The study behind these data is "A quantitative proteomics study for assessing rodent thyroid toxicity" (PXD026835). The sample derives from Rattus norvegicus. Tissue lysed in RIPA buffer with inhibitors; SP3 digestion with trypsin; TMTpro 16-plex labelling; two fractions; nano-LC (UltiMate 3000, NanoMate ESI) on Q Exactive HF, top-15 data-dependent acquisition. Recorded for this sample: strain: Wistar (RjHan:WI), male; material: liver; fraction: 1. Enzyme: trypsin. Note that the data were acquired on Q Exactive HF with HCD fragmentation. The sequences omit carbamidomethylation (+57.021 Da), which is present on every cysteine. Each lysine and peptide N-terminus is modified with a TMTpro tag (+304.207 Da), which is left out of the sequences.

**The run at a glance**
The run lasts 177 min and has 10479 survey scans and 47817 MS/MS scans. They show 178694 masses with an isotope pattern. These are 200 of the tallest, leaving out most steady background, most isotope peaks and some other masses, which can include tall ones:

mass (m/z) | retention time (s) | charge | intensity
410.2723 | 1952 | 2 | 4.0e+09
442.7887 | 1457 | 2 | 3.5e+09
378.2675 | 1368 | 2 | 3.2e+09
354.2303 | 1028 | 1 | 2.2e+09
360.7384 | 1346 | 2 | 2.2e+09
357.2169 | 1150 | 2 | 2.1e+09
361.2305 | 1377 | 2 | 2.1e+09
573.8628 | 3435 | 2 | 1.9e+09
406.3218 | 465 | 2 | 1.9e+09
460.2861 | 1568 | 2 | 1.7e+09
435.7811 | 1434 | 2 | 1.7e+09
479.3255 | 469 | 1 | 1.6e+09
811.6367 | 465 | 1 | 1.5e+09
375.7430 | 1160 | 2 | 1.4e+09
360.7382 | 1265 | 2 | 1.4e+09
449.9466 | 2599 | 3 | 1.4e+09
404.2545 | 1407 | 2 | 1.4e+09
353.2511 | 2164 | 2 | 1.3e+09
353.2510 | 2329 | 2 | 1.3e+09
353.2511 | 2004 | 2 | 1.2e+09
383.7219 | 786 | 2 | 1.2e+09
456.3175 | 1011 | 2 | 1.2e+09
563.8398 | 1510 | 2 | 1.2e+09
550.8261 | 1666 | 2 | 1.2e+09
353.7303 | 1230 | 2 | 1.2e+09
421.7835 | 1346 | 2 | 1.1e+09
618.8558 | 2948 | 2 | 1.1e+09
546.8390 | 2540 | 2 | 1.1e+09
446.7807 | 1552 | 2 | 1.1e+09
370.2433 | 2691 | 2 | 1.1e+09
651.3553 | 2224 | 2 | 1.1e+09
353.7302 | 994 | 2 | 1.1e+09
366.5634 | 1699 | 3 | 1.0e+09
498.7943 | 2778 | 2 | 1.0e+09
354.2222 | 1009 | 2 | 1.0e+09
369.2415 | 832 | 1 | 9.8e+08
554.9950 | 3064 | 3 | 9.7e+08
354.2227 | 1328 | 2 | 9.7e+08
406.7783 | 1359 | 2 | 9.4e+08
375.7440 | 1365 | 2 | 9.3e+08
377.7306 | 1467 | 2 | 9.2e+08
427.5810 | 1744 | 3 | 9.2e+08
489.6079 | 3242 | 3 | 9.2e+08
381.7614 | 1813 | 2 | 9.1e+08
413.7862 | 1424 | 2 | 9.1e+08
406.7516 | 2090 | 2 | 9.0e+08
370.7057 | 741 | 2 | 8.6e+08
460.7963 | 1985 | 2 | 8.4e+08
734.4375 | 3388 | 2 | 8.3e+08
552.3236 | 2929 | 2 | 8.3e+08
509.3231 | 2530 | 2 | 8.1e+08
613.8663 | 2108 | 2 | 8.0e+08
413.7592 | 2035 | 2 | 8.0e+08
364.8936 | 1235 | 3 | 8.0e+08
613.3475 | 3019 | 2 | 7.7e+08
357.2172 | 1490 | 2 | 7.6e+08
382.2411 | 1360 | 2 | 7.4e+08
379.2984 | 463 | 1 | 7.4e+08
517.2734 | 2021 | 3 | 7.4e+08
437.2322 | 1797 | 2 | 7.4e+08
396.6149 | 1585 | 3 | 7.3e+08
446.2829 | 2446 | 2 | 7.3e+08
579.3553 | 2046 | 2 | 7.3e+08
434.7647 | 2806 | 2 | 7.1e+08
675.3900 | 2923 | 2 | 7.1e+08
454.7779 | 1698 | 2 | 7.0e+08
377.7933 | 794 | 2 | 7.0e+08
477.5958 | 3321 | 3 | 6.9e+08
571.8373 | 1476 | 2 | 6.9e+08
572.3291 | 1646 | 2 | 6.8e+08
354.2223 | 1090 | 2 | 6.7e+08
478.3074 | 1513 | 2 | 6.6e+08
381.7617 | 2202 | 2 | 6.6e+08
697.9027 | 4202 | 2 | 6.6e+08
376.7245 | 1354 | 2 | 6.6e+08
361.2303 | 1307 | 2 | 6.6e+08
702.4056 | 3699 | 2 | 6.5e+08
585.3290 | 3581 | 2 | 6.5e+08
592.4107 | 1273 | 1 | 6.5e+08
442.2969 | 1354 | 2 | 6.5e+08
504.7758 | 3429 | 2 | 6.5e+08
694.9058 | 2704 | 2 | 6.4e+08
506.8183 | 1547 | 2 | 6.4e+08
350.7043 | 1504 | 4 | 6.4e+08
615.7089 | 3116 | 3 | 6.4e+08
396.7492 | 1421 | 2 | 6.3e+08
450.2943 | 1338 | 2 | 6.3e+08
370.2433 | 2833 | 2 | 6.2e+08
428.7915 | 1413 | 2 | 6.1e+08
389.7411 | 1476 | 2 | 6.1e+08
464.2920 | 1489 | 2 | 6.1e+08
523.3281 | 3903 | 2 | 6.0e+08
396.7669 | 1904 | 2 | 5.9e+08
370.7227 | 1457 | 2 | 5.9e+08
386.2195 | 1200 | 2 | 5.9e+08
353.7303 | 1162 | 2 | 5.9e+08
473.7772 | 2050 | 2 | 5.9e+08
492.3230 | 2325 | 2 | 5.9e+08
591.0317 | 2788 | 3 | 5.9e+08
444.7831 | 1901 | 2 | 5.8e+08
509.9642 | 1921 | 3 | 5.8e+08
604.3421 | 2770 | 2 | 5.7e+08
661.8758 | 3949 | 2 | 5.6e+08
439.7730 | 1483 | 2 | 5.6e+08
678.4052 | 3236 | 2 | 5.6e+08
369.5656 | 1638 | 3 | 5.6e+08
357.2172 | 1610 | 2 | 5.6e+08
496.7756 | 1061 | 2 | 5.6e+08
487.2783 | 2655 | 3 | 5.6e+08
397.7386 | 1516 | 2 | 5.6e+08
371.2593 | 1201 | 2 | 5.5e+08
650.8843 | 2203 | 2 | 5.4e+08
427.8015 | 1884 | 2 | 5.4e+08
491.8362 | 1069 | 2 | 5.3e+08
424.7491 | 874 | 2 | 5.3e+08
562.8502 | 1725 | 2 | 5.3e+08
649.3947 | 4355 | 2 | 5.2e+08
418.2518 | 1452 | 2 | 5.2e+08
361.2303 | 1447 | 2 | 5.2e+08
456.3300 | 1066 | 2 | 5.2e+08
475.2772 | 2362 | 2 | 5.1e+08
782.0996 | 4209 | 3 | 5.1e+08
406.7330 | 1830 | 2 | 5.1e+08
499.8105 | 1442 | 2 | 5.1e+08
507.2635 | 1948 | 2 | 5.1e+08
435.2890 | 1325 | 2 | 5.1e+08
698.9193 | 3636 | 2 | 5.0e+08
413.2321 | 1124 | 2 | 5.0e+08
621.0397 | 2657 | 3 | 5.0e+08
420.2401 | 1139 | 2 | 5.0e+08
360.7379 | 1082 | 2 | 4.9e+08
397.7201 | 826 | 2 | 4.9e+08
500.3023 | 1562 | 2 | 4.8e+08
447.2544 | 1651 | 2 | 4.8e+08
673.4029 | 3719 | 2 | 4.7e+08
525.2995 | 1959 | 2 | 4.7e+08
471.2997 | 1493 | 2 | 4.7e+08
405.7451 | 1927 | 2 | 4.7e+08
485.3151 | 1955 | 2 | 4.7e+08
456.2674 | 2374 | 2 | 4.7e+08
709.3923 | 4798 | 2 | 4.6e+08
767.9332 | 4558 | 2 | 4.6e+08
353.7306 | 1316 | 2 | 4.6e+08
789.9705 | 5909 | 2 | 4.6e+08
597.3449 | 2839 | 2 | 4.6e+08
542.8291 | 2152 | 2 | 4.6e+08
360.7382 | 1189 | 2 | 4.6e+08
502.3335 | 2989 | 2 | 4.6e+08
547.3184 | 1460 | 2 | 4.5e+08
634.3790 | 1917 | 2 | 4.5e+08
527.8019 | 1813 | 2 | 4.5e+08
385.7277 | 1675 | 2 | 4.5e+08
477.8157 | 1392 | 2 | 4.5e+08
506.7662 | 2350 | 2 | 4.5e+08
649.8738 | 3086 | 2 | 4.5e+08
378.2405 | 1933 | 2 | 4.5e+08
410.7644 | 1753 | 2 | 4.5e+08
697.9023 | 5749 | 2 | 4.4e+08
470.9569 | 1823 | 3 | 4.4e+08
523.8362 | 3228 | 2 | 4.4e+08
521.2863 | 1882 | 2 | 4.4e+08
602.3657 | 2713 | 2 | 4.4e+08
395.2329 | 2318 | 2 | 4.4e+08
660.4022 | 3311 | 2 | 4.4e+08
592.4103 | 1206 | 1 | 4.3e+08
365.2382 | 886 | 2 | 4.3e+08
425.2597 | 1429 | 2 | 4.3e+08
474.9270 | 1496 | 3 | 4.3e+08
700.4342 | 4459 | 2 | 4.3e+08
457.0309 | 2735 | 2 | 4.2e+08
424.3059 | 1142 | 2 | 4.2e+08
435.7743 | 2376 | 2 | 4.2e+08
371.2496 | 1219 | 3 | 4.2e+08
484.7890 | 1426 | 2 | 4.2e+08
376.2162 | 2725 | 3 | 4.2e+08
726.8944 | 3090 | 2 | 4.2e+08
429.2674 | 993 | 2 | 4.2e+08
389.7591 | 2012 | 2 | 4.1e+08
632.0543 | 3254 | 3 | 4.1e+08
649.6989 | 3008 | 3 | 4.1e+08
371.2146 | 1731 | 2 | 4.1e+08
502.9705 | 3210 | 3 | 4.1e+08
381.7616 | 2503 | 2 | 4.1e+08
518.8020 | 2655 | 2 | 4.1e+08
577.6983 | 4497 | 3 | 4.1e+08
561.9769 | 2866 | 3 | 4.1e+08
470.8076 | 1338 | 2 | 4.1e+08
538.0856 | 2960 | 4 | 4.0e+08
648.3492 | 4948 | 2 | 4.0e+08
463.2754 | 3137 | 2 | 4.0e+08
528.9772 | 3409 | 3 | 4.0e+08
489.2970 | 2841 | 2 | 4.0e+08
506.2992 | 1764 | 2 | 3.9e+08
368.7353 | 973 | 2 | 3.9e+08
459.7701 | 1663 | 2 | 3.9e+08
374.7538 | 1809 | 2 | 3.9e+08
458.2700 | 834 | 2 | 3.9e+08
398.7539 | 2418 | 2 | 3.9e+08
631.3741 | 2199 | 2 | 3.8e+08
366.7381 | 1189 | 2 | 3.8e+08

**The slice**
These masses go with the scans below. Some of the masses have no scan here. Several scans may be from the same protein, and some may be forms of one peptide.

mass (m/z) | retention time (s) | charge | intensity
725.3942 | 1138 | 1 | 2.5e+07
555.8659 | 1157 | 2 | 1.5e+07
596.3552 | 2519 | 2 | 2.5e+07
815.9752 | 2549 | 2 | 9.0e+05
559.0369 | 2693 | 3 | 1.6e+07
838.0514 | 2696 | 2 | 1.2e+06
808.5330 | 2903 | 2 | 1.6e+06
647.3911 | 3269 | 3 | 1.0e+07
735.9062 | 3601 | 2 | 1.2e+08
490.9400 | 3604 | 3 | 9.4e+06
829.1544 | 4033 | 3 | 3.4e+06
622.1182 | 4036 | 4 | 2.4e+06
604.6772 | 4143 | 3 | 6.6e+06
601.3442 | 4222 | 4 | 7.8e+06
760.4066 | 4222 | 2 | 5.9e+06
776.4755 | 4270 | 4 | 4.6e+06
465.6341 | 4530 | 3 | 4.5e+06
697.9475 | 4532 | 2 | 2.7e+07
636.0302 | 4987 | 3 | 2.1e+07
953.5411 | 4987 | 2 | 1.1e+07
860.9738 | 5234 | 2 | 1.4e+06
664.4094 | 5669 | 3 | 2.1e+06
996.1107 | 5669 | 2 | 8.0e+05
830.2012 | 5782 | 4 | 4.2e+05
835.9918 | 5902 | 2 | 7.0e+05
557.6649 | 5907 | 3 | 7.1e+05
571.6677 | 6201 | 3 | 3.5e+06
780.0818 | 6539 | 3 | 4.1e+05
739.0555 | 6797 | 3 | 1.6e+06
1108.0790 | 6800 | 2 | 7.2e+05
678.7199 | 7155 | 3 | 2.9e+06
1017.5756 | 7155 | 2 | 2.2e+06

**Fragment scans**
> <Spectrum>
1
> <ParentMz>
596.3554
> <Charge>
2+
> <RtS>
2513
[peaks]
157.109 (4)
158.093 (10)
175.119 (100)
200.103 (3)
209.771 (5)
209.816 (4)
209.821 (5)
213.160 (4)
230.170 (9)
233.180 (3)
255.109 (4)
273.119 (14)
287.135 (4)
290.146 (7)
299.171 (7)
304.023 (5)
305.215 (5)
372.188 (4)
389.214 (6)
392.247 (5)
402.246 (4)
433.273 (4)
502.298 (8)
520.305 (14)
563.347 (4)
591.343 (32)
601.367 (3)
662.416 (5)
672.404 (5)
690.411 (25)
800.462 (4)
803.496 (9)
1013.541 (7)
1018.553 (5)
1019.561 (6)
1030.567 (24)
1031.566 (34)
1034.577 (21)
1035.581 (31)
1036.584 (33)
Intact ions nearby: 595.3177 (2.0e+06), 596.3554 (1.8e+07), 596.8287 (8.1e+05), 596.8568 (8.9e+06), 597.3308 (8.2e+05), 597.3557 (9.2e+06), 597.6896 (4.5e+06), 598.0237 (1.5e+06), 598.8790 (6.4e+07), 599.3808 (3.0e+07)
Hits:
  SQAVLVDR (99%)
Fragment assignments: 157.109 -> y1-18, 158.093 -> y1-17, 175.119 -> y1, 200.103 -> int. QA, 213.160 -> int. VL, 273.119 -> y2-17, 290.146 -> y2, 299.171 -> int. QAV, 305.215 -> cleaved tag, 372.188 -> y3-17, 389.214 -> y3, 392.247 -> b1, 502.298 -> y4, 520.305 -> b2, 563.347 -> a3, 591.343 -> b3, 601.367 -> y5, 662.416 -> a4, 672.404 -> y6, 690.411 -> b4, 800.462 -> y7, 803.496 -> b5

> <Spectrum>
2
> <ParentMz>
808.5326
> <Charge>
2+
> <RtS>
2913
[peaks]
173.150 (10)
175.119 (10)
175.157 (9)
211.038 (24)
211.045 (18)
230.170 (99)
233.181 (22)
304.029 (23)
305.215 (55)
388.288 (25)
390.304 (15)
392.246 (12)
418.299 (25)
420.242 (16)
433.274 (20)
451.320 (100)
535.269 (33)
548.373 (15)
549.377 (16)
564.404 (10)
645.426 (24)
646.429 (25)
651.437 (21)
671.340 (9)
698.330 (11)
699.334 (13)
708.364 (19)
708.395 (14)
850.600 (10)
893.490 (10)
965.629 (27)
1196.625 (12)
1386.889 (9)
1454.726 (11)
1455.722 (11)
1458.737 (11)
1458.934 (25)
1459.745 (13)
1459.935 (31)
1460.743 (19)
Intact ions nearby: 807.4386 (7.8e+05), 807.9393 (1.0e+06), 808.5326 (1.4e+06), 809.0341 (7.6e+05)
Hits: none found

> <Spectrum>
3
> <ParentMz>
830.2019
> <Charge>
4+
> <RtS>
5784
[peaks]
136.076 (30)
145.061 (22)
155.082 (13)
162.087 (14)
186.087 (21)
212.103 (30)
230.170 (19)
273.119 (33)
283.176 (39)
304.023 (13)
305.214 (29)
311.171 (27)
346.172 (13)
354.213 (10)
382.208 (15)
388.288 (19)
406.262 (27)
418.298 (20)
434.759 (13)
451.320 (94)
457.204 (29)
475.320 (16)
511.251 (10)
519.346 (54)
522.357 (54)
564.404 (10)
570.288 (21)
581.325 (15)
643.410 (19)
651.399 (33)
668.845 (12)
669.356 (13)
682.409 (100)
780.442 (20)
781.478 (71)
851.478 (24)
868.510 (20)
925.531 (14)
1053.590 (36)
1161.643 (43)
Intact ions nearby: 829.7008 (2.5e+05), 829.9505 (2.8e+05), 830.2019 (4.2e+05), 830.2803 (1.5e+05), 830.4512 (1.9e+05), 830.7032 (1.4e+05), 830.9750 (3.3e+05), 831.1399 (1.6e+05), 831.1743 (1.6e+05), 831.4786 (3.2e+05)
Hits:
  TIYVSGQIGM[Oxidation]DPSSGQLVPGGVAEEAK picked at isotope +3 (90%)
Fragment assignments: 136.076 -> imm(Y), 145.061 -> int. SG, 155.082 -> int. PG, 186.087 -> int. GQ, 212.103 -> int. PGG, 273.119 -> int. SGQ, 305.214 -> cleaved tag, 311.171 -> int. VPGG, 382.208 -> y4-17^2, 406.262 -> b1, 451.320 -> y1, 457.204 -> int. PSSGQ, 511.251 -> int. PGGVAE, 519.346 -> b2, 522.357 -> y2, 570.288 -> int. PSSGQL, 581.325 -> y9^2, 651.399 -> y3, 682.409 -> b3, 780.442 -> y4, 781.478 -> b4, 851.478 -> y5, 868.510 -> b5, 925.531 -> b6, 1053.590 -> b7, 1161.643 -> y9

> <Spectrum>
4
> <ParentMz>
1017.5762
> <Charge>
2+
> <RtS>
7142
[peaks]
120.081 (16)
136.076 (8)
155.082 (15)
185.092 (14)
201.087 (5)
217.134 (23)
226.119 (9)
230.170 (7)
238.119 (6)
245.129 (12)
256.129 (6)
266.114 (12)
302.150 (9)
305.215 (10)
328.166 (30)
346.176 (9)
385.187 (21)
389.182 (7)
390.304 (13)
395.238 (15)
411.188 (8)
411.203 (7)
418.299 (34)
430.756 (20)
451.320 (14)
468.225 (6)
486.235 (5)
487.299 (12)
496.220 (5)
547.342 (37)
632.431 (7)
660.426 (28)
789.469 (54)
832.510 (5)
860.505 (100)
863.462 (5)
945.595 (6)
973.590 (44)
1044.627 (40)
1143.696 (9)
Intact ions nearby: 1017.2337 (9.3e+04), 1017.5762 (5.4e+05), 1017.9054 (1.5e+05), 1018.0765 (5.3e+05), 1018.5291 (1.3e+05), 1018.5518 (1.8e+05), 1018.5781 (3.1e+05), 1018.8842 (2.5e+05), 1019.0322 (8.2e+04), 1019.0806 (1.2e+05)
Hits:
  IEIEAIAVQGPFTTAGL (99%)
Fragment assignments: 120.081 -> imm(F), 155.082 -> int. GP, 201.087 -> int. EA, 217.134 -> int. PF-28, 245.129 -> int. PF, 302.150 -> int. GPF, 305.215 -> cleaved tag, 328.166 -> int. PFT-18, 346.176 -> int. PFT, 390.304 -> a1, 418.299 -> b1, 547.342 -> b2, 632.431 -> a3, 660.426 -> b3, 789.469 -> b4, 832.510 -> a5, 860.505 -> b5, 945.595 -> a6, 973.590 -> b6, 1044.627 -> b7, 1143.696 -> b8

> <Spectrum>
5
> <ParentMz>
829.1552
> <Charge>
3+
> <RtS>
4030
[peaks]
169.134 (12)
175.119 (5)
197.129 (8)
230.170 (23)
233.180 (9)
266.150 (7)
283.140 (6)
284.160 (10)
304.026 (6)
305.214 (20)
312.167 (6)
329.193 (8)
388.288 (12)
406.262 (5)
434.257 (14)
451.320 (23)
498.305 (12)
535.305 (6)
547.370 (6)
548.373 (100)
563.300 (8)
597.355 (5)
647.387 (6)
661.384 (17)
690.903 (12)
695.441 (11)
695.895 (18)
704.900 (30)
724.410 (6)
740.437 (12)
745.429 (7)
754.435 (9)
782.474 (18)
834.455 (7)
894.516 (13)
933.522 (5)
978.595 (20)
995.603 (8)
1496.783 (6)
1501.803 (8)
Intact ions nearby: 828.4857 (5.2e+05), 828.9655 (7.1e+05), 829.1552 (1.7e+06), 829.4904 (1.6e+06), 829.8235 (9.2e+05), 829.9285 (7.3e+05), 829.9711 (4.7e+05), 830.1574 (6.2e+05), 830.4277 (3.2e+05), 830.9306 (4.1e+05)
Hits:
  EEKPTQSVPVSFPK (99%)
Fragment assignments: 169.134 -> int. VP-28, 197.129 -> int. VP, 266.150 -> int. SVP-18, 284.160 -> int. SVP, 305.214 -> cleaved tag, 406.262 -> a1, 434.257 -> b1, 451.320 -> y1, 498.305 -> b3^2, 535.305 -> a2, 548.373 -> y2, 563.300 -> b2, 597.355 -> b5^2, 661.384 -> b6^2, 695.441 -> y3, 695.895 -> b7-18^2, 704.900 -> b7^2, 745.429 -> b8-18^2, 754.435 -> b8^2, 782.474 -> y4, 978.595 -> y6, 995.603 -> b3

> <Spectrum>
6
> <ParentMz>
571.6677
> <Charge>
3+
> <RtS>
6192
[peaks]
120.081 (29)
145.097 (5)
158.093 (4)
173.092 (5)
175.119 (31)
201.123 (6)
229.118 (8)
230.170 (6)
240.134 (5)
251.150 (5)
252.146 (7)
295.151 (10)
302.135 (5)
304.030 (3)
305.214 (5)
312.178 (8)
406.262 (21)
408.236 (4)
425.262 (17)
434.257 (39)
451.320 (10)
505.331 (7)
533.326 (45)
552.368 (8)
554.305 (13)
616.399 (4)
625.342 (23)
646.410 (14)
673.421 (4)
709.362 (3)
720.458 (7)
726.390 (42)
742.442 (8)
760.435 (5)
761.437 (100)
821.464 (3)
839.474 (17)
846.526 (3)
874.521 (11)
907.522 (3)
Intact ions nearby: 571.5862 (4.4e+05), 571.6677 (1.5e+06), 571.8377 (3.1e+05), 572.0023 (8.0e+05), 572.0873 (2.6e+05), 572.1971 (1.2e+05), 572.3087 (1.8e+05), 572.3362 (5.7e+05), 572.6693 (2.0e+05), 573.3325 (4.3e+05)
Hits:
  EVLDILTAELHR (99%)
Fragment assignments: 145.097 -> int. TA-28, 158.093 -> y1-17, 173.092 -> int. TA, 175.119 -> y1, 201.123 -> int. LD-28, 229.118 -> int. LD, 251.150 -> int. LH, 295.151 -> y2-17, 302.135 -> int. TAE, 305.214 -> cleaved tag, 312.178 -> y2, 406.262 -> a1, 408.236 -> y3-17, 425.262 -> y3, 434.257 -> b1, 505.331 -> a2, 533.326 -> b2, 554.305 -> y4, 625.342 -> y5, 646.410 -> b3, 709.362 -> y6-17, 726.390 -> y6, 761.437 -> b4, 821.464 -> y7-18, 839.474 -> y7, 846.526 -> a5, 874.521 -> b5

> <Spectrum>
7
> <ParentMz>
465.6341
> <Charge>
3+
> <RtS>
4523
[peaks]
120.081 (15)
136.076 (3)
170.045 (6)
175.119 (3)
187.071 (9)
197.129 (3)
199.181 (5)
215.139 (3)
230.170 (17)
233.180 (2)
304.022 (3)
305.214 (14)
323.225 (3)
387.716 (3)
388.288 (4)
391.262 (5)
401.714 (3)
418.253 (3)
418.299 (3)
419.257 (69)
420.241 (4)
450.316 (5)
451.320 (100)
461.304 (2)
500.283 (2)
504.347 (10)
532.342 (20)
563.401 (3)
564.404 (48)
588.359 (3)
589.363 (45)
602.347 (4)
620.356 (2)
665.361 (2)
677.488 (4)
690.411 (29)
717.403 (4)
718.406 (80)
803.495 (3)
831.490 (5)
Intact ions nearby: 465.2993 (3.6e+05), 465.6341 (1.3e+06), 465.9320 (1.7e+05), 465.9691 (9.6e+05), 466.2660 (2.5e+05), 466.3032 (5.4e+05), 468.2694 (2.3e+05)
Hits:
  NLGEILK (99%)
Fragment assignments: 187.071 -> int. GE, 305.214 -> cleaved tag, 391.262 -> a1, 419.257 -> b1, 451.320 -> y1, 504.347 -> a2, 532.342 -> b2, 564.404 -> y2, 589.363 -> b3, 677.488 -> y3, 690.411 -> a4, 718.406 -> b4, 803.495 -> a5, 831.490 -> b5

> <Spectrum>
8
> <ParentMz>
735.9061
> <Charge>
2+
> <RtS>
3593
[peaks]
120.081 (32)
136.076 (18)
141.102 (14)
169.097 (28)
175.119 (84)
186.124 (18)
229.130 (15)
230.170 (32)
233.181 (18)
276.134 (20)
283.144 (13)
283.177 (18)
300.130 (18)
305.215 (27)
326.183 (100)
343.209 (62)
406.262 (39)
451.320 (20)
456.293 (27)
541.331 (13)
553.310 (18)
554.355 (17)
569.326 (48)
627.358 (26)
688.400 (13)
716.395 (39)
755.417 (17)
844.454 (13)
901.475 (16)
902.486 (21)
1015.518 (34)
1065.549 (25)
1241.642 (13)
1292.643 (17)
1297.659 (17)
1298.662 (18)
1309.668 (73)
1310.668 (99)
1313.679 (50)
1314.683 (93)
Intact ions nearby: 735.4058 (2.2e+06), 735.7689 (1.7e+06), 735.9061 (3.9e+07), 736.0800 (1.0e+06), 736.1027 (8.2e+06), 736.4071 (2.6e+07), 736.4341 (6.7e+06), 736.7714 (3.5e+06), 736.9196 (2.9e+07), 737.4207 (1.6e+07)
Hits:
  TYFQGNLPAR (99%)
Fragment assignments: 120.081 -> imm(F), 136.076 -> imm(Y), 141.102 -> int. PA-28, 169.097 -> int. PA, 175.119 -> y1, 229.130 -> y2-17, 276.134 -> int. FQ, 300.130 -> int. QGN, 305.215 -> cleaved tag, 326.183 -> y3-17, 343.209 -> y3, 406.262 -> b1, 456.293 -> y4, 541.331 -> a2, 553.310 -> y5-17, 569.326 -> b2, 627.358 -> y6, 688.400 -> a3, 716.395 -> b3, 755.417 -> y7, 844.454 -> b4, 901.475 -> b5, 902.486 -> y8, 1015.518 -> b6, 1065.549 -> y9

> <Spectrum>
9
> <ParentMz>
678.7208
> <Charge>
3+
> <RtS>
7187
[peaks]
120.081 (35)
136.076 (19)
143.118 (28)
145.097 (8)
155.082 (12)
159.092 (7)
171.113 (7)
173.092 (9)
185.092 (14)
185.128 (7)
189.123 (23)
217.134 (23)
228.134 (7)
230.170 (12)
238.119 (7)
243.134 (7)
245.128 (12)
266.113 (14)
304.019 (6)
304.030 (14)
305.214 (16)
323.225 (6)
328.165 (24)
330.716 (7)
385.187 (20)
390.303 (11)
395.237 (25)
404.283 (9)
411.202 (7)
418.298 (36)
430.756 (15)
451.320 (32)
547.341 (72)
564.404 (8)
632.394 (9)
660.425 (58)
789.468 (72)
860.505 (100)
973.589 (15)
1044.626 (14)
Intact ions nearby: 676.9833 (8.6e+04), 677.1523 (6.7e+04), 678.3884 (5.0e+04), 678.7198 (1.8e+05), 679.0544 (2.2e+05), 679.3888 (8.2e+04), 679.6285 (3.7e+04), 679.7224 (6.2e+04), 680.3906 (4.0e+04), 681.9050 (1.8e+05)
The same neutral mass as scan 4, in a different charge state. Shared peaks include scan 4's b1, b2, b3, b4, b5, b6 and b7.
Hits:
  IEIEAIAVQGPFTTAGL (99%)
Fragment assignments: 120.081 -> imm(F), 145.097 -> int. TA-28, 155.082 -> int. GP, 171.113 -> y2-18, 173.092 -> int. TA, 185.128 -> int. AI, 189.123 -> y2, 217.134 -> int. PF-28, 228.134 -> int. VQ, 243.134 -> int. EI, 245.128 -> int. PF, 305.214 -> cleaved tag, 390.303 -> a1, 418.298 -> b1, 547.341 -> b2, 660.425 -> b3, 789.468 -> b4, 860.505 -> b5, 973.589 -> b6, 1044.626 -> b7

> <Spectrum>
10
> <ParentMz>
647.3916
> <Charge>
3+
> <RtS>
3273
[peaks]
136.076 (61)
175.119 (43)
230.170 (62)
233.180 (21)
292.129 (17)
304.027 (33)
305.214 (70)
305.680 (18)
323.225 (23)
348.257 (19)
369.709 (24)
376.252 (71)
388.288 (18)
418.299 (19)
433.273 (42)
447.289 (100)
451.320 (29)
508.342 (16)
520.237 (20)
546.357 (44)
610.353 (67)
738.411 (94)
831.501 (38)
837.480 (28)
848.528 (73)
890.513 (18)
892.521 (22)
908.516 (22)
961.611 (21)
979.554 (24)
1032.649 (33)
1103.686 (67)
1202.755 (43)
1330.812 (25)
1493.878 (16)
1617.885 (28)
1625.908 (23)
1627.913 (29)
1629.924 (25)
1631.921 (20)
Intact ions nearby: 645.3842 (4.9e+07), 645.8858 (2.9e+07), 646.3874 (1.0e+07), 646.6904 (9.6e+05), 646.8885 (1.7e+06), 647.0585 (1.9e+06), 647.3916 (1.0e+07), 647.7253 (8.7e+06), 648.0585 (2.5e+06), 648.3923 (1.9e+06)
Hits:
  AAYQVAALPKGSR (99%)
Fragment assignments: 136.076 -> imm(Y), 175.119 -> y1, 292.129 -> int. YQ, 305.214 -> cleaved tag, 348.257 -> a1, 376.252 -> b1, 447.289 -> b2, 610.353 -> b3, 738.411 -> b4, 831.501 -> y5-17, 837.480 -> b5, 848.528 -> y5, 890.513 -> b6-18, 908.516 -> b6, 961.611 -> y6, 979.554 -> b7, 1032.649 -> y7, 1103.686 -> y8, 1202.755 -> y9, 1330.812 -> y10, 1493.878 -> y11

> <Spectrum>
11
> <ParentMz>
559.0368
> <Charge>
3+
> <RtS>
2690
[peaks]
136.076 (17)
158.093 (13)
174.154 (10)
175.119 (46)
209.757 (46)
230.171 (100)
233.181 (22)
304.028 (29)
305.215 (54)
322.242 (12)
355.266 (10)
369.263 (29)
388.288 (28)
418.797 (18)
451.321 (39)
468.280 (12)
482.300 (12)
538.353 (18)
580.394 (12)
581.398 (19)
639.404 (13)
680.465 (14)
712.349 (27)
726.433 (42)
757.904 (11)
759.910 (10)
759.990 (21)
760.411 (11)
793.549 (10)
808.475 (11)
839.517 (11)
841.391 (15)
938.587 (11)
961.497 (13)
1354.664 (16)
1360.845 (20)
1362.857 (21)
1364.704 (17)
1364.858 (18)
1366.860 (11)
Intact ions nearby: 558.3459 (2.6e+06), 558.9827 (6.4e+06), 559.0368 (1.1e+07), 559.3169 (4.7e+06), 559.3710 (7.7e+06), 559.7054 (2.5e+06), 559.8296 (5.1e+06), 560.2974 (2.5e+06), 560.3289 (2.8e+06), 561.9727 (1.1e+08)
Hits:
  KVISTSK (99%)
Fragment assignments: 305.215 -> cleaved tag, 369.263 -> b1^2, 418.797 -> b2^2, 451.321 -> y1, 538.353 -> y2, 639.404 -> y3, 726.433 -> y4, 839.517 -> y5, 938.587 -> y6

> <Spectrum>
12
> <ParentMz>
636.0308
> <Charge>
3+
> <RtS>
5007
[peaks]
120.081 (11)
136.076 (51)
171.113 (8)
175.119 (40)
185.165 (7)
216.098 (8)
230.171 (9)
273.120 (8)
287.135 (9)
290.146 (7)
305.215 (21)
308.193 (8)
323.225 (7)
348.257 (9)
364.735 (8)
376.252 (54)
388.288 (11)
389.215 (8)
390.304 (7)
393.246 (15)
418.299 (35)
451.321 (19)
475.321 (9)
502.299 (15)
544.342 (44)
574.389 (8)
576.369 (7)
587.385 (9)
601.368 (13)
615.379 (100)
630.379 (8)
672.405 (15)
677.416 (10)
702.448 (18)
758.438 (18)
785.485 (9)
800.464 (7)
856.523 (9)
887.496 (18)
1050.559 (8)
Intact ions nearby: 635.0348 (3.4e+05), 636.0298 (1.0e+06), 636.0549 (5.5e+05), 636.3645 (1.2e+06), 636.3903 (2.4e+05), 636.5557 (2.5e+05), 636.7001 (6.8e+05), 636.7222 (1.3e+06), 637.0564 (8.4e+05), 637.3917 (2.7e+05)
Compared with scan 1, this peptide measures about 714.37 Da heavier. The peaks in common include that scan's y1, y2, y3, y4, y5, y6 and y7.
Hits:
  APAAIGAYSQAVLVDR (99%)
Fragment assignments: 136.076 -> imm(Y), 171.113 -> int. IG, 175.119 -> y1, 216.098 -> int. SQ, 273.120 -> y2-17, 287.135 -> int. SQA, 290.146 -> y2, 305.215 -> cleaved tag, 348.257 -> a1, 376.252 -> b1, 389.215 -> y3, 502.299 -> y4, 544.342 -> b3, 587.385 -> a4, 601.368 -> y5, 615.379 -> b4, 672.405 -> y6, 785.485 -> b6, 800.464 -> y7, 856.523 -> b7, 887.496 -> y8, 1050.559 -> y9

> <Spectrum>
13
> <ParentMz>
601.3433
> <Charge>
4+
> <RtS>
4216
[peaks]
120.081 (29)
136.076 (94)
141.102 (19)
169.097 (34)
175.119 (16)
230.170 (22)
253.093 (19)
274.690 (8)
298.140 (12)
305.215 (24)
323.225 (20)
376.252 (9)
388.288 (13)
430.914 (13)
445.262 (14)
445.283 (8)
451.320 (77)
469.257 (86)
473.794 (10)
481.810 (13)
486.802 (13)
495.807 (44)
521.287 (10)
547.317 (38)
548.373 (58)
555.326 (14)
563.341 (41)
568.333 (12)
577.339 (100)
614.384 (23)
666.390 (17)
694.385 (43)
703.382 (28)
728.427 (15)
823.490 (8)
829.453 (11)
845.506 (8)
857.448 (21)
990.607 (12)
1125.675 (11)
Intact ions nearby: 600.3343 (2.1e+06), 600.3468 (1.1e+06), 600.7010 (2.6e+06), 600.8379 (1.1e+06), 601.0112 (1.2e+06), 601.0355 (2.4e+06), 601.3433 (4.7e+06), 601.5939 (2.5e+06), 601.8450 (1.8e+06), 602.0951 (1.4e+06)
Hits:
  RPAIFTYHDVGLNYK (99%)
Fragment assignments: 120.081 -> imm(F), 136.076 -> imm(Y), 141.102 -> int. PA-28, 169.097 -> int. PA, 253.093 -> int. HD, 305.215 -> cleaved tag, 430.914 -> b8^3, 445.283 -> b5^2, 451.320 -> y1, 469.257 -> b9^3, 486.802 -> b6-18^2, 495.807 -> b6^2, 521.287 -> b11^3, 568.333 -> b7-18^2, 577.339 -> b7^2, 614.384 -> y2, 703.382 -> b9^2, 728.427 -> y3, 829.453 -> b12-17^2, 990.607 -> b6

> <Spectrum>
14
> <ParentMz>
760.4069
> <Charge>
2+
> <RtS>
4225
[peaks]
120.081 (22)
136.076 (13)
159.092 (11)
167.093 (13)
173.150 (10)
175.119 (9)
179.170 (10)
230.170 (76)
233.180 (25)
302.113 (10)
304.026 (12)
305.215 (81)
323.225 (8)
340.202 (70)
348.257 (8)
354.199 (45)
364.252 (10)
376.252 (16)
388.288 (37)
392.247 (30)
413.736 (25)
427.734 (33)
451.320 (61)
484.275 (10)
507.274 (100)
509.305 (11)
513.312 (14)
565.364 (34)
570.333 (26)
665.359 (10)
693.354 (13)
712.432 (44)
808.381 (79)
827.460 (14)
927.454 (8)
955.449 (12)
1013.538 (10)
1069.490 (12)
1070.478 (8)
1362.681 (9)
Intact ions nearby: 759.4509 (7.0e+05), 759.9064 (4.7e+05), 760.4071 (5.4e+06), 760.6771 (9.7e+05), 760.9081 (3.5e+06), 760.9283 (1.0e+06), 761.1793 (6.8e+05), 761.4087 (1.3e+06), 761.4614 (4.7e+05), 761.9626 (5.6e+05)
Hits:
  SDWDFNK (99%)
Fragment assignments: 120.081 -> imm(F), 159.092 -> imm(W), 302.113 -> int. DW, 305.215 -> cleaved tag, 364.252 -> a1, 392.247 -> b1, 451.320 -> y1, 507.274 -> b2, 565.364 -> y2, 665.359 -> a3, 693.354 -> b3, 712.432 -> y3, 808.381 -> b4, 827.460 -> y4, 927.454 -> a5, 955.449 -> b5, 1013.538 -> y5, 1069.490 -> b6

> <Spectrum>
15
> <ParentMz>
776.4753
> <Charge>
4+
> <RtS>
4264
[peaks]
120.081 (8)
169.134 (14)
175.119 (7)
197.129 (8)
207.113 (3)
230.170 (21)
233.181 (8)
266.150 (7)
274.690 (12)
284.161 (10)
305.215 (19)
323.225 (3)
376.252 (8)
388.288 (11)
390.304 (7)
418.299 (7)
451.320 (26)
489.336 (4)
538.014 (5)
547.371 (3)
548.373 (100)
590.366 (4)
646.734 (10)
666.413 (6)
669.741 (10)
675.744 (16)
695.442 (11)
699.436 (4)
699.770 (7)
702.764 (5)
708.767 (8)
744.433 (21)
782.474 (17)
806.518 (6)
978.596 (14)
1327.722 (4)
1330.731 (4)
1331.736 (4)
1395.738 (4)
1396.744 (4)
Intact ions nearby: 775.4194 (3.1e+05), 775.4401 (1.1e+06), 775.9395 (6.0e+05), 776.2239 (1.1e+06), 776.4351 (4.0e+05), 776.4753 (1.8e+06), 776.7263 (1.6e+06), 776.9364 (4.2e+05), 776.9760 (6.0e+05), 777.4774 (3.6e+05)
Hits:
  ALKEEKPTQSVPVSFPK picked at isotope +1 (99%)
Fragment assignments: 120.081 -> imm(F), 169.134 -> int. VP-28, 197.129 -> int. VP, 266.150 -> int. SVP-18, 274.690 -> y2^2, 284.161 -> int. SVP, 305.215 -> cleaved tag, 376.252 -> b1, 451.320 -> y1, 489.336 -> b2, 538.014 -> b6^3, 548.373 -> y2, 590.366 -> b5^2, 646.734 -> b9^3, 675.744 -> b10^3, 695.442 -> y3, 708.767 -> b11^3, 782.474 -> y4, 806.518 -> b6^2, 978.596 -> y6

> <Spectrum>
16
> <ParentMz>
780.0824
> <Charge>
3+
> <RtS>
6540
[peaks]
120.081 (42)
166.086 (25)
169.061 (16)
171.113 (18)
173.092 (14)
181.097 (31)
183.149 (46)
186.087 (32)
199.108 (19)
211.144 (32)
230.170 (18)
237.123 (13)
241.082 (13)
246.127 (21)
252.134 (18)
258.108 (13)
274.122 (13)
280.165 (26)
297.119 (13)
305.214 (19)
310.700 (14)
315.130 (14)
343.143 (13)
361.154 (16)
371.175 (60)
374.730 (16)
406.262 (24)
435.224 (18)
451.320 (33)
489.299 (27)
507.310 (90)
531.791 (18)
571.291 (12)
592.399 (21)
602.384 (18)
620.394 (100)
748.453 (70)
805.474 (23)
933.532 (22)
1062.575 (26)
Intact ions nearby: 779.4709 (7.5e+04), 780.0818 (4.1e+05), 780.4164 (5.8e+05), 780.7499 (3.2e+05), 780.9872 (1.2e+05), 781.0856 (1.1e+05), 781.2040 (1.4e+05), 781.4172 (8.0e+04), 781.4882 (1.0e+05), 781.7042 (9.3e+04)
Hits:
  TTIQGQEISAPICISPTAF (99%)
Fragment assignments: 120.081 -> imm(F), 166.086 -> y1, 171.113 -> int. PT-28, 173.092 -> int. TA, 181.097 -> int. PT-18, 183.149 -> int. PI-28, 186.087 -> int. QG, 199.108 -> int. PT, 211.144 -> int. PI, 237.123 -> y2, 246.127 -> int. IC-28, 258.108 -> int. QE, 274.122 -> int. IC, 297.119 -> int. GQE-18, 305.214 -> cleaved tag, 315.130 -> int. GQE, 343.143 -> int. CIS-18, 361.154 -> int. CIS, 371.175 -> int. PIC, 406.262 -> b1, 435.224 -> y4, 489.299 -> b2-18, 507.310 -> b2, 571.291 -> int. PICIS, 592.399 -> a3, 602.384 -> b3-18, 620.394 -> b3, 748.453 -> b4, 805.474 -> b5, 933.532 -> b6, 1062.575 -> b7

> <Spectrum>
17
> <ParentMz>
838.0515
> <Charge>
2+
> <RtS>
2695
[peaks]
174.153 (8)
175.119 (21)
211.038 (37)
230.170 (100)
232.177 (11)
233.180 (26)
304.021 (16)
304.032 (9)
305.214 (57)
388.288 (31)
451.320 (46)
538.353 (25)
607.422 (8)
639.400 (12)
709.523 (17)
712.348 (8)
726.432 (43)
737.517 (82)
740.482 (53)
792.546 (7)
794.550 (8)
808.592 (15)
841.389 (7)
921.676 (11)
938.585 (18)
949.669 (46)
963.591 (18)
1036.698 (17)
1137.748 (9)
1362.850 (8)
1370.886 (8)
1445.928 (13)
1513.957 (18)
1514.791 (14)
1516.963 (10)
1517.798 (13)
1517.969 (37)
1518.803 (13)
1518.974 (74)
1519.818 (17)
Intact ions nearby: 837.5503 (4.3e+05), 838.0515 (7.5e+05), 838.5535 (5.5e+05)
The same neutral mass as scan 11, at another charge and at about the same time. Recurring here: scan 11's y1, y2, y3, y4 and y6.
Hits:
  KVISTSK (98%)
Fragment assignments: 305.214 -> cleaved tag, 451.320 -> y1, 538.353 -> y2, 639.400 -> y3, 709.523 -> a1, 726.432 -> y4, 737.517 -> b1, 808.592 -> a2, 921.676 -> a3, 938.585 -> y6, 949.669 -> b3, 1036.698 -> b4, 1137.748 -> b5

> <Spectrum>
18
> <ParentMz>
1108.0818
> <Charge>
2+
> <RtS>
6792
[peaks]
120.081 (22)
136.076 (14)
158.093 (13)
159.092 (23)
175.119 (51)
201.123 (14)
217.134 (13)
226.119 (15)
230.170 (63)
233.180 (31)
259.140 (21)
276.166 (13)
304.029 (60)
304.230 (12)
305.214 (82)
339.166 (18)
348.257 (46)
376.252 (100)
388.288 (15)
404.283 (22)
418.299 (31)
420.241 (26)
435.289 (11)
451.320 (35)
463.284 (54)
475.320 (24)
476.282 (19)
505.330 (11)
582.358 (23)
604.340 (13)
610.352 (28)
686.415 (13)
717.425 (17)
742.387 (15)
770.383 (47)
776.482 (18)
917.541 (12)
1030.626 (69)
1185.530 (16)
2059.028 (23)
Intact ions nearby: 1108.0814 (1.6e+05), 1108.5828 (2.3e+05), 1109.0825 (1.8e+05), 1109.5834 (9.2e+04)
Hits:
  ASFCWNDLSLLQSITR (99%)
Fragment assignments: 120.081 -> imm(F), 158.093 -> y1-17, 159.092 -> imm(W), 175.119 -> y1, 201.123 -> int. LS, 259.140 -> y2-17, 276.166 -> y2, 305.214 -> cleaved tag, 348.257 -> a1, 376.252 -> b1, 435.289 -> a2, 463.284 -> b2, 476.282 -> y4, 582.358 -> a3, 604.340 -> y5, 610.352 -> b3, 717.425 -> y6, 742.387 -> a4, 770.383 -> b4, 917.541 -> y8, 1030.626 -> y9, 1185.530 -> b7

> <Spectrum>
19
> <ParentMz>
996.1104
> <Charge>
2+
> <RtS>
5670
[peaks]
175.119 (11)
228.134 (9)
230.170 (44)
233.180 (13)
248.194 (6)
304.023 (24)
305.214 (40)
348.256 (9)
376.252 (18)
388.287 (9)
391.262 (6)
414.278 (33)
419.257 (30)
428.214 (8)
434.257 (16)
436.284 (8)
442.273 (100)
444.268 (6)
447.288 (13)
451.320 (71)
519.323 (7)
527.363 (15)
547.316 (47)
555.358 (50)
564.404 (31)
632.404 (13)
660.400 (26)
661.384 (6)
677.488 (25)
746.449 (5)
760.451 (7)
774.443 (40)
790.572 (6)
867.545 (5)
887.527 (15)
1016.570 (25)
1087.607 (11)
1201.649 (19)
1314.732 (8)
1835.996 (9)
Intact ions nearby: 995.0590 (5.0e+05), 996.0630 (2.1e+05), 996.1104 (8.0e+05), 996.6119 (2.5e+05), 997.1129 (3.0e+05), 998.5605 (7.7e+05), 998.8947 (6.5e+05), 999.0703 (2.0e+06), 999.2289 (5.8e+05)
Hits:
  NQLNLEANILLK (99%)
Fragment assignments: 228.134 -> int. LN, 305.214 -> cleaved tag, 391.262 -> a1, 419.257 -> b1, 428.214 -> int. NLEA, 451.320 -> y1, 519.323 -> a2, 547.316 -> b2, 564.404 -> y2, 632.404 -> a3, 660.400 -> b3, 677.488 -> y3, 746.449 -> a4, 774.443 -> b4, 790.572 -> y4, 887.527 -> b5, 1016.570 -> b6, 1087.607 -> b7, 1201.649 -> b8, 1314.732 -> b9

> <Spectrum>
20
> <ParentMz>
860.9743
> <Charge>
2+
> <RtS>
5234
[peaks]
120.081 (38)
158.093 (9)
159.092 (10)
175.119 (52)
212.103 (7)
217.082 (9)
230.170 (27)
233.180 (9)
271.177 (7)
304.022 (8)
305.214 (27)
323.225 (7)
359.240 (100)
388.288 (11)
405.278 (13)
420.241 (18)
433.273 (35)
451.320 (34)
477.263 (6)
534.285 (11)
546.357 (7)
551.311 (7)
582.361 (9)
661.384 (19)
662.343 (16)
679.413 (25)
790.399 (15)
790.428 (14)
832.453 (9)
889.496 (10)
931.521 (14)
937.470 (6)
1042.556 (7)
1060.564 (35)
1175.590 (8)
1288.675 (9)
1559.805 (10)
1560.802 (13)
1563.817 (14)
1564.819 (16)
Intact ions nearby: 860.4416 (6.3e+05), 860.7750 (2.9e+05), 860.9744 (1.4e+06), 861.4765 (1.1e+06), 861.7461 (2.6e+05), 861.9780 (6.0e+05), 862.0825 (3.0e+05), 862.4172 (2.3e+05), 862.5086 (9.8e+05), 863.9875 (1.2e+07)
Hits:
  QLDEVSASIDALR (99%)
Fragment assignments: 158.093 -> y1-17, 175.119 -> y1, 271.177 -> y2-17, 305.214 -> cleaved tag, 359.240 -> y3, 405.278 -> a1, 433.273 -> b1, 546.357 -> b2, 661.384 -> b3, 790.428 -> b4, 832.453 -> y8, 889.496 -> b5, 931.521 -> y9, 1042.556 -> y10-18, 1060.564 -> y10, 1175.590 -> y11, 1288.675 -> y12

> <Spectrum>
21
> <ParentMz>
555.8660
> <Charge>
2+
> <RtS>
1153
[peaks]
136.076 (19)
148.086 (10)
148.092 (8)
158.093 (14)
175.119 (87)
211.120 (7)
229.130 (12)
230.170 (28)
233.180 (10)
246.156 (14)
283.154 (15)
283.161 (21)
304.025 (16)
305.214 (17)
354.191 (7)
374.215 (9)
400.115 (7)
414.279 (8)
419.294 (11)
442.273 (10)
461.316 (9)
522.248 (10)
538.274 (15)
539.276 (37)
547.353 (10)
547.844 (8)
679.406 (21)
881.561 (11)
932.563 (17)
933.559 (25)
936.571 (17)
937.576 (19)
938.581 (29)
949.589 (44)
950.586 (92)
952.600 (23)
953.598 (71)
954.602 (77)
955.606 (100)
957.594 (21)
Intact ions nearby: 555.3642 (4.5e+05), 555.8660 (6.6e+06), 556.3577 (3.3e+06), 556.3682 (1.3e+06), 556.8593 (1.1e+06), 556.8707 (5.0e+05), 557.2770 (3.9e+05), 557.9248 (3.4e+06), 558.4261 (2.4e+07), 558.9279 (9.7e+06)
Hits: not identified

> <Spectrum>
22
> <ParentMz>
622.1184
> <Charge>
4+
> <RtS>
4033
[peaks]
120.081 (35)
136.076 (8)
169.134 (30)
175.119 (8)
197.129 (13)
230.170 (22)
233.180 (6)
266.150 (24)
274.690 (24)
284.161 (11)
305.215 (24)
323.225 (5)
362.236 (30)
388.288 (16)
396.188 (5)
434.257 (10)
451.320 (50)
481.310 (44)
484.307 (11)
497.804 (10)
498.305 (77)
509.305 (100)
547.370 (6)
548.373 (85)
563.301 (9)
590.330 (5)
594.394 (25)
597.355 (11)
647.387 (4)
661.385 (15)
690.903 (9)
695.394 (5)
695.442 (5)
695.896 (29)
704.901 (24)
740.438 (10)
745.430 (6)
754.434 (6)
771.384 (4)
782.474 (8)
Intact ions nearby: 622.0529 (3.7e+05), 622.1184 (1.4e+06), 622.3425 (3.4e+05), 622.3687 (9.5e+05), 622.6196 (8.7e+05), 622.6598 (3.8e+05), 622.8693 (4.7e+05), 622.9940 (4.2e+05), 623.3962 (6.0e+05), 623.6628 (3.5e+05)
Same neutral mass as scan 5, in a different charge state and at about the same time. Shared peaks include scan 5's b5^2, b6^2, b7^2, b8^2, y1, y2, y3 and y4.
Hits:
  EEKPTQSVPVSFPK (99%)
Fragment assignments: 120.081 -> imm(F), 169.134 -> int. VP-28, 197.129 -> int. VP, 266.150 -> int. SVP-18, 274.690 -> y2^2, 284.161 -> int. SVP, 305.215 -> cleaved tag, 434.257 -> b1, 451.320 -> y1, 498.305 -> b3^2, 548.373 -> y2, 563.301 -> b2, 597.355 -> b5^2, 661.385 -> b6^2, 695.442 -> y3, 695.896 -> b7-18^2, 704.901 -> b7^2, 745.430 -> b8-18^2, 754.434 -> b8^2, 782.474 -> y4

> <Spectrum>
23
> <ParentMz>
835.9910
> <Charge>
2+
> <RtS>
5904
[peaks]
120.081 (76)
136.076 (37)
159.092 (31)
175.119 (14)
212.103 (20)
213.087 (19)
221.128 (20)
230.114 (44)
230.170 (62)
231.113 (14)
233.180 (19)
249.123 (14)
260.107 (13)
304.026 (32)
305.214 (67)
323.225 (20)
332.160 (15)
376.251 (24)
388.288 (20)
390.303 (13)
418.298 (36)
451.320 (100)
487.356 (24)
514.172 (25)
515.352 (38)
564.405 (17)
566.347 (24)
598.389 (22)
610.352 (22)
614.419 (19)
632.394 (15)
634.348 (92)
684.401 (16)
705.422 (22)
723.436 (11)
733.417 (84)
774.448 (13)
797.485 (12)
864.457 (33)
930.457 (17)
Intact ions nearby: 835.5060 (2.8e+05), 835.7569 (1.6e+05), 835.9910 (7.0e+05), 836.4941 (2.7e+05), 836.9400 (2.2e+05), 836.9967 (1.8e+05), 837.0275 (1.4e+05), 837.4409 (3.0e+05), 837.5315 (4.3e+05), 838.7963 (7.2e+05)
Hits:
  PLVCLADFK (98%)
Fragment assignments: 120.081 -> imm(F), 305.214 -> cleaved tag, 451.320 -> y1, 487.356 -> a2, 515.352 -> b2, 598.389 -> y2, 614.419 -> b3, 774.448 -> b4

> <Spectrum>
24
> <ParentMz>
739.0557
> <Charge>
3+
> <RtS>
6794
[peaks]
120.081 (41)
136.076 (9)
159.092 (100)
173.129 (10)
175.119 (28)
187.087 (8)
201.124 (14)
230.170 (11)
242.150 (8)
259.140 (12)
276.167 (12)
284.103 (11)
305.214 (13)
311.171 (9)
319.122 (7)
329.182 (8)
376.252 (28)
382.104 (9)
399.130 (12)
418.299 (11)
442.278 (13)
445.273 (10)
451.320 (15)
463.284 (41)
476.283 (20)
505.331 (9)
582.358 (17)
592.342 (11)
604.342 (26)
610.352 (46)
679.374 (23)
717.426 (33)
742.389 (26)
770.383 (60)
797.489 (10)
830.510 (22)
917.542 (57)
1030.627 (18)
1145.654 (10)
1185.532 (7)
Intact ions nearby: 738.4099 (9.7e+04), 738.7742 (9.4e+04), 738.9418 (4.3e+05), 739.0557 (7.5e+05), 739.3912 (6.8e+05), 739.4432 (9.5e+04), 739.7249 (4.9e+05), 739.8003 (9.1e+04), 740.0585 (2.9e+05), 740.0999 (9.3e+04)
Same neutral mass as scan 18, at another charge and at about the same time. Recurring here: that scan's b7, y1, y2, y4, y5, y6, y8 and y9.
Hits:
  ASFCWNDLSLLQSITR (99%)
Fragment assignments: 120.081 -> imm(F), 159.092 -> imm(W), 173.129 -> int. LS-28, 175.119 -> y1, 201.124 -> int. LS, 242.150 -> int. LQ, 259.140 -> y2-17, 276.167 -> y2, 305.214 -> cleaved tag, 311.171 -> int. LQS-18, 329.182 -> int. LQS, 376.252 -> b1, 445.273 -> b2-18, 463.284 -> b2, 476.283 -> y4, 582.358 -> a3, 592.342 -> b3-18, 604.342 -> y5, 610.352 -> b3, 717.426 -> y6, 742.389 -> a4, 770.383 -> b4, 830.510 -> y7, 917.542 -> y8, 1030.627 -> y9, 1145.654 -> y10, 1185.532 -> b7

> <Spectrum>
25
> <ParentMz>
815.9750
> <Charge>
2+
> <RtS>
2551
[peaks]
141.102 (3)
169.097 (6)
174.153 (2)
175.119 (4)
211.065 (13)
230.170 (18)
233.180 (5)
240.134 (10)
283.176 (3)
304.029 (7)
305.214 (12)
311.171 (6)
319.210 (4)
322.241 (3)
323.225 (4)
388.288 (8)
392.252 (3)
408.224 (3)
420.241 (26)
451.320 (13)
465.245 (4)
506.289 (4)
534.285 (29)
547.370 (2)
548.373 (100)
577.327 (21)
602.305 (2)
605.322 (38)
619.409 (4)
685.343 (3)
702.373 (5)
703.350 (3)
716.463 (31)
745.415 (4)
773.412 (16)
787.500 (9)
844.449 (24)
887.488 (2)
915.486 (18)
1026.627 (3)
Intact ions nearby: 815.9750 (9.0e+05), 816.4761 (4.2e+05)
Hits:
  DNAPAAAPAPK (99%)
Fragment assignments: 141.102 -> int. AP-28, 169.097 -> int. AP, 240.134 -> int. APA, 305.214 -> cleaved tag, 311.171 -> int. APAA, 408.224 -> int. PAAAP, 420.241 -> b1, 451.320 -> y1, 506.289 -> a2, 534.285 -> b2, 548.373 -> y2, 577.327 -> a3, 605.322 -> b3, 619.409 -> y3, 685.343 -> b4-17, 702.373 -> b4, 716.463 -> y4, 745.415 -> a5, 773.412 -> b5, 787.500 -> y5, 844.449 -> b6, 887.488 -> a7, 915.486 -> b7, 1026.627 -> y8

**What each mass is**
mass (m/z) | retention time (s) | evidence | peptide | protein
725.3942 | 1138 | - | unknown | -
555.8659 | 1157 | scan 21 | unknown | -
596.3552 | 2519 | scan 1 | SQAVLVDR | Rida
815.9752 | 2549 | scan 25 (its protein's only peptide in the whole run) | DNAPAAAPAPK | Gfer (rests on one peptide)
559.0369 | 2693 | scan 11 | KVISTSK | Rida
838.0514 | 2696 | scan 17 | KVISTSK | Rida
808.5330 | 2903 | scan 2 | unknown | -
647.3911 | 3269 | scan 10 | AAYQVAALPKGSR | Rida
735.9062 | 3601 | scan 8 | TYFQGNLPAR | Rida
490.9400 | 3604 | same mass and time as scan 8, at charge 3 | TYFQGNLPAR | Rida
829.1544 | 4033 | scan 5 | EEKPTQSVPVSFPK | Hao2
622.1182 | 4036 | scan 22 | EEKPTQSVPVSFPK | Hao2
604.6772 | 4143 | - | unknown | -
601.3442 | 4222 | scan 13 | RPAIFTYHDVGLNYK | Ndrg2
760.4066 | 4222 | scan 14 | SDWDFNK | Hao2
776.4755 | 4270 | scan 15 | ALKEEKPTQSVPVSFPK picked at isotope +1 | Hao2
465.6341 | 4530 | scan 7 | NLGEILK | Rida
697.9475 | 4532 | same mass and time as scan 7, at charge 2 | NLGEILK | Rida
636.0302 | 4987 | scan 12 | APAAIGAYSQAVLVDR | Rida
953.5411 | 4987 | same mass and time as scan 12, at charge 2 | APAAIGAYSQAVLVDR | Rida
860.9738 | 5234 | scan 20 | QLDEVSASIDALR | Hao2
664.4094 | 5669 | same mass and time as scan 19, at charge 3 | NQLNLEANILLK | Hao2
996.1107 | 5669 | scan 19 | NQLNLEANILLK | Hao2
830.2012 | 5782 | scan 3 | TIYVSGQIGM[Oxidation]DPSSGQLVPGGVAEEAK picked at isotope +3 | Rida
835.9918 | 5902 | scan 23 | PLVCLADFK | Hao2
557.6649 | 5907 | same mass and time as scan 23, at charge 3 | PLVCLADFK | Hao2
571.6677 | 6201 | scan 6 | EVLDILTAELHR | Hao2
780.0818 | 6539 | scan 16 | TTIQGQEISAPICISPTAF | Hao2
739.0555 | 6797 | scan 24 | ASFCWNDLSLLQSITR | Hao2
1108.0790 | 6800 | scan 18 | ASFCWNDLSLLQSITR | Hao2
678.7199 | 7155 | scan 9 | IEIEAIAVQGPFTTAGL | Rida
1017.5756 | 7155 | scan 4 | IEIEAIAVQGPFTTAGL | Rida

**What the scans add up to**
- Scans 1, 3, 4, 7, 8, 9, 10, 11, 12 and 17: 8 peptides of 2-iminobutanoate/2-iminopropanoate deaminase (Rida, P52759). These scans cover residues 7-56, 61-67 and 98-137 of its 137 residues.
- Scans 5, 6, 14, 15, 16, 18, 19, 20, 22, 23 and 24: 9 peptides of 2-Hydroxyacid oxidase 2 (Hao2, Q07523). These scans cover residues 2-10, 62-80, 133-139, 171-182, 186-218, 252-264 and 319-330 of its 353 residues.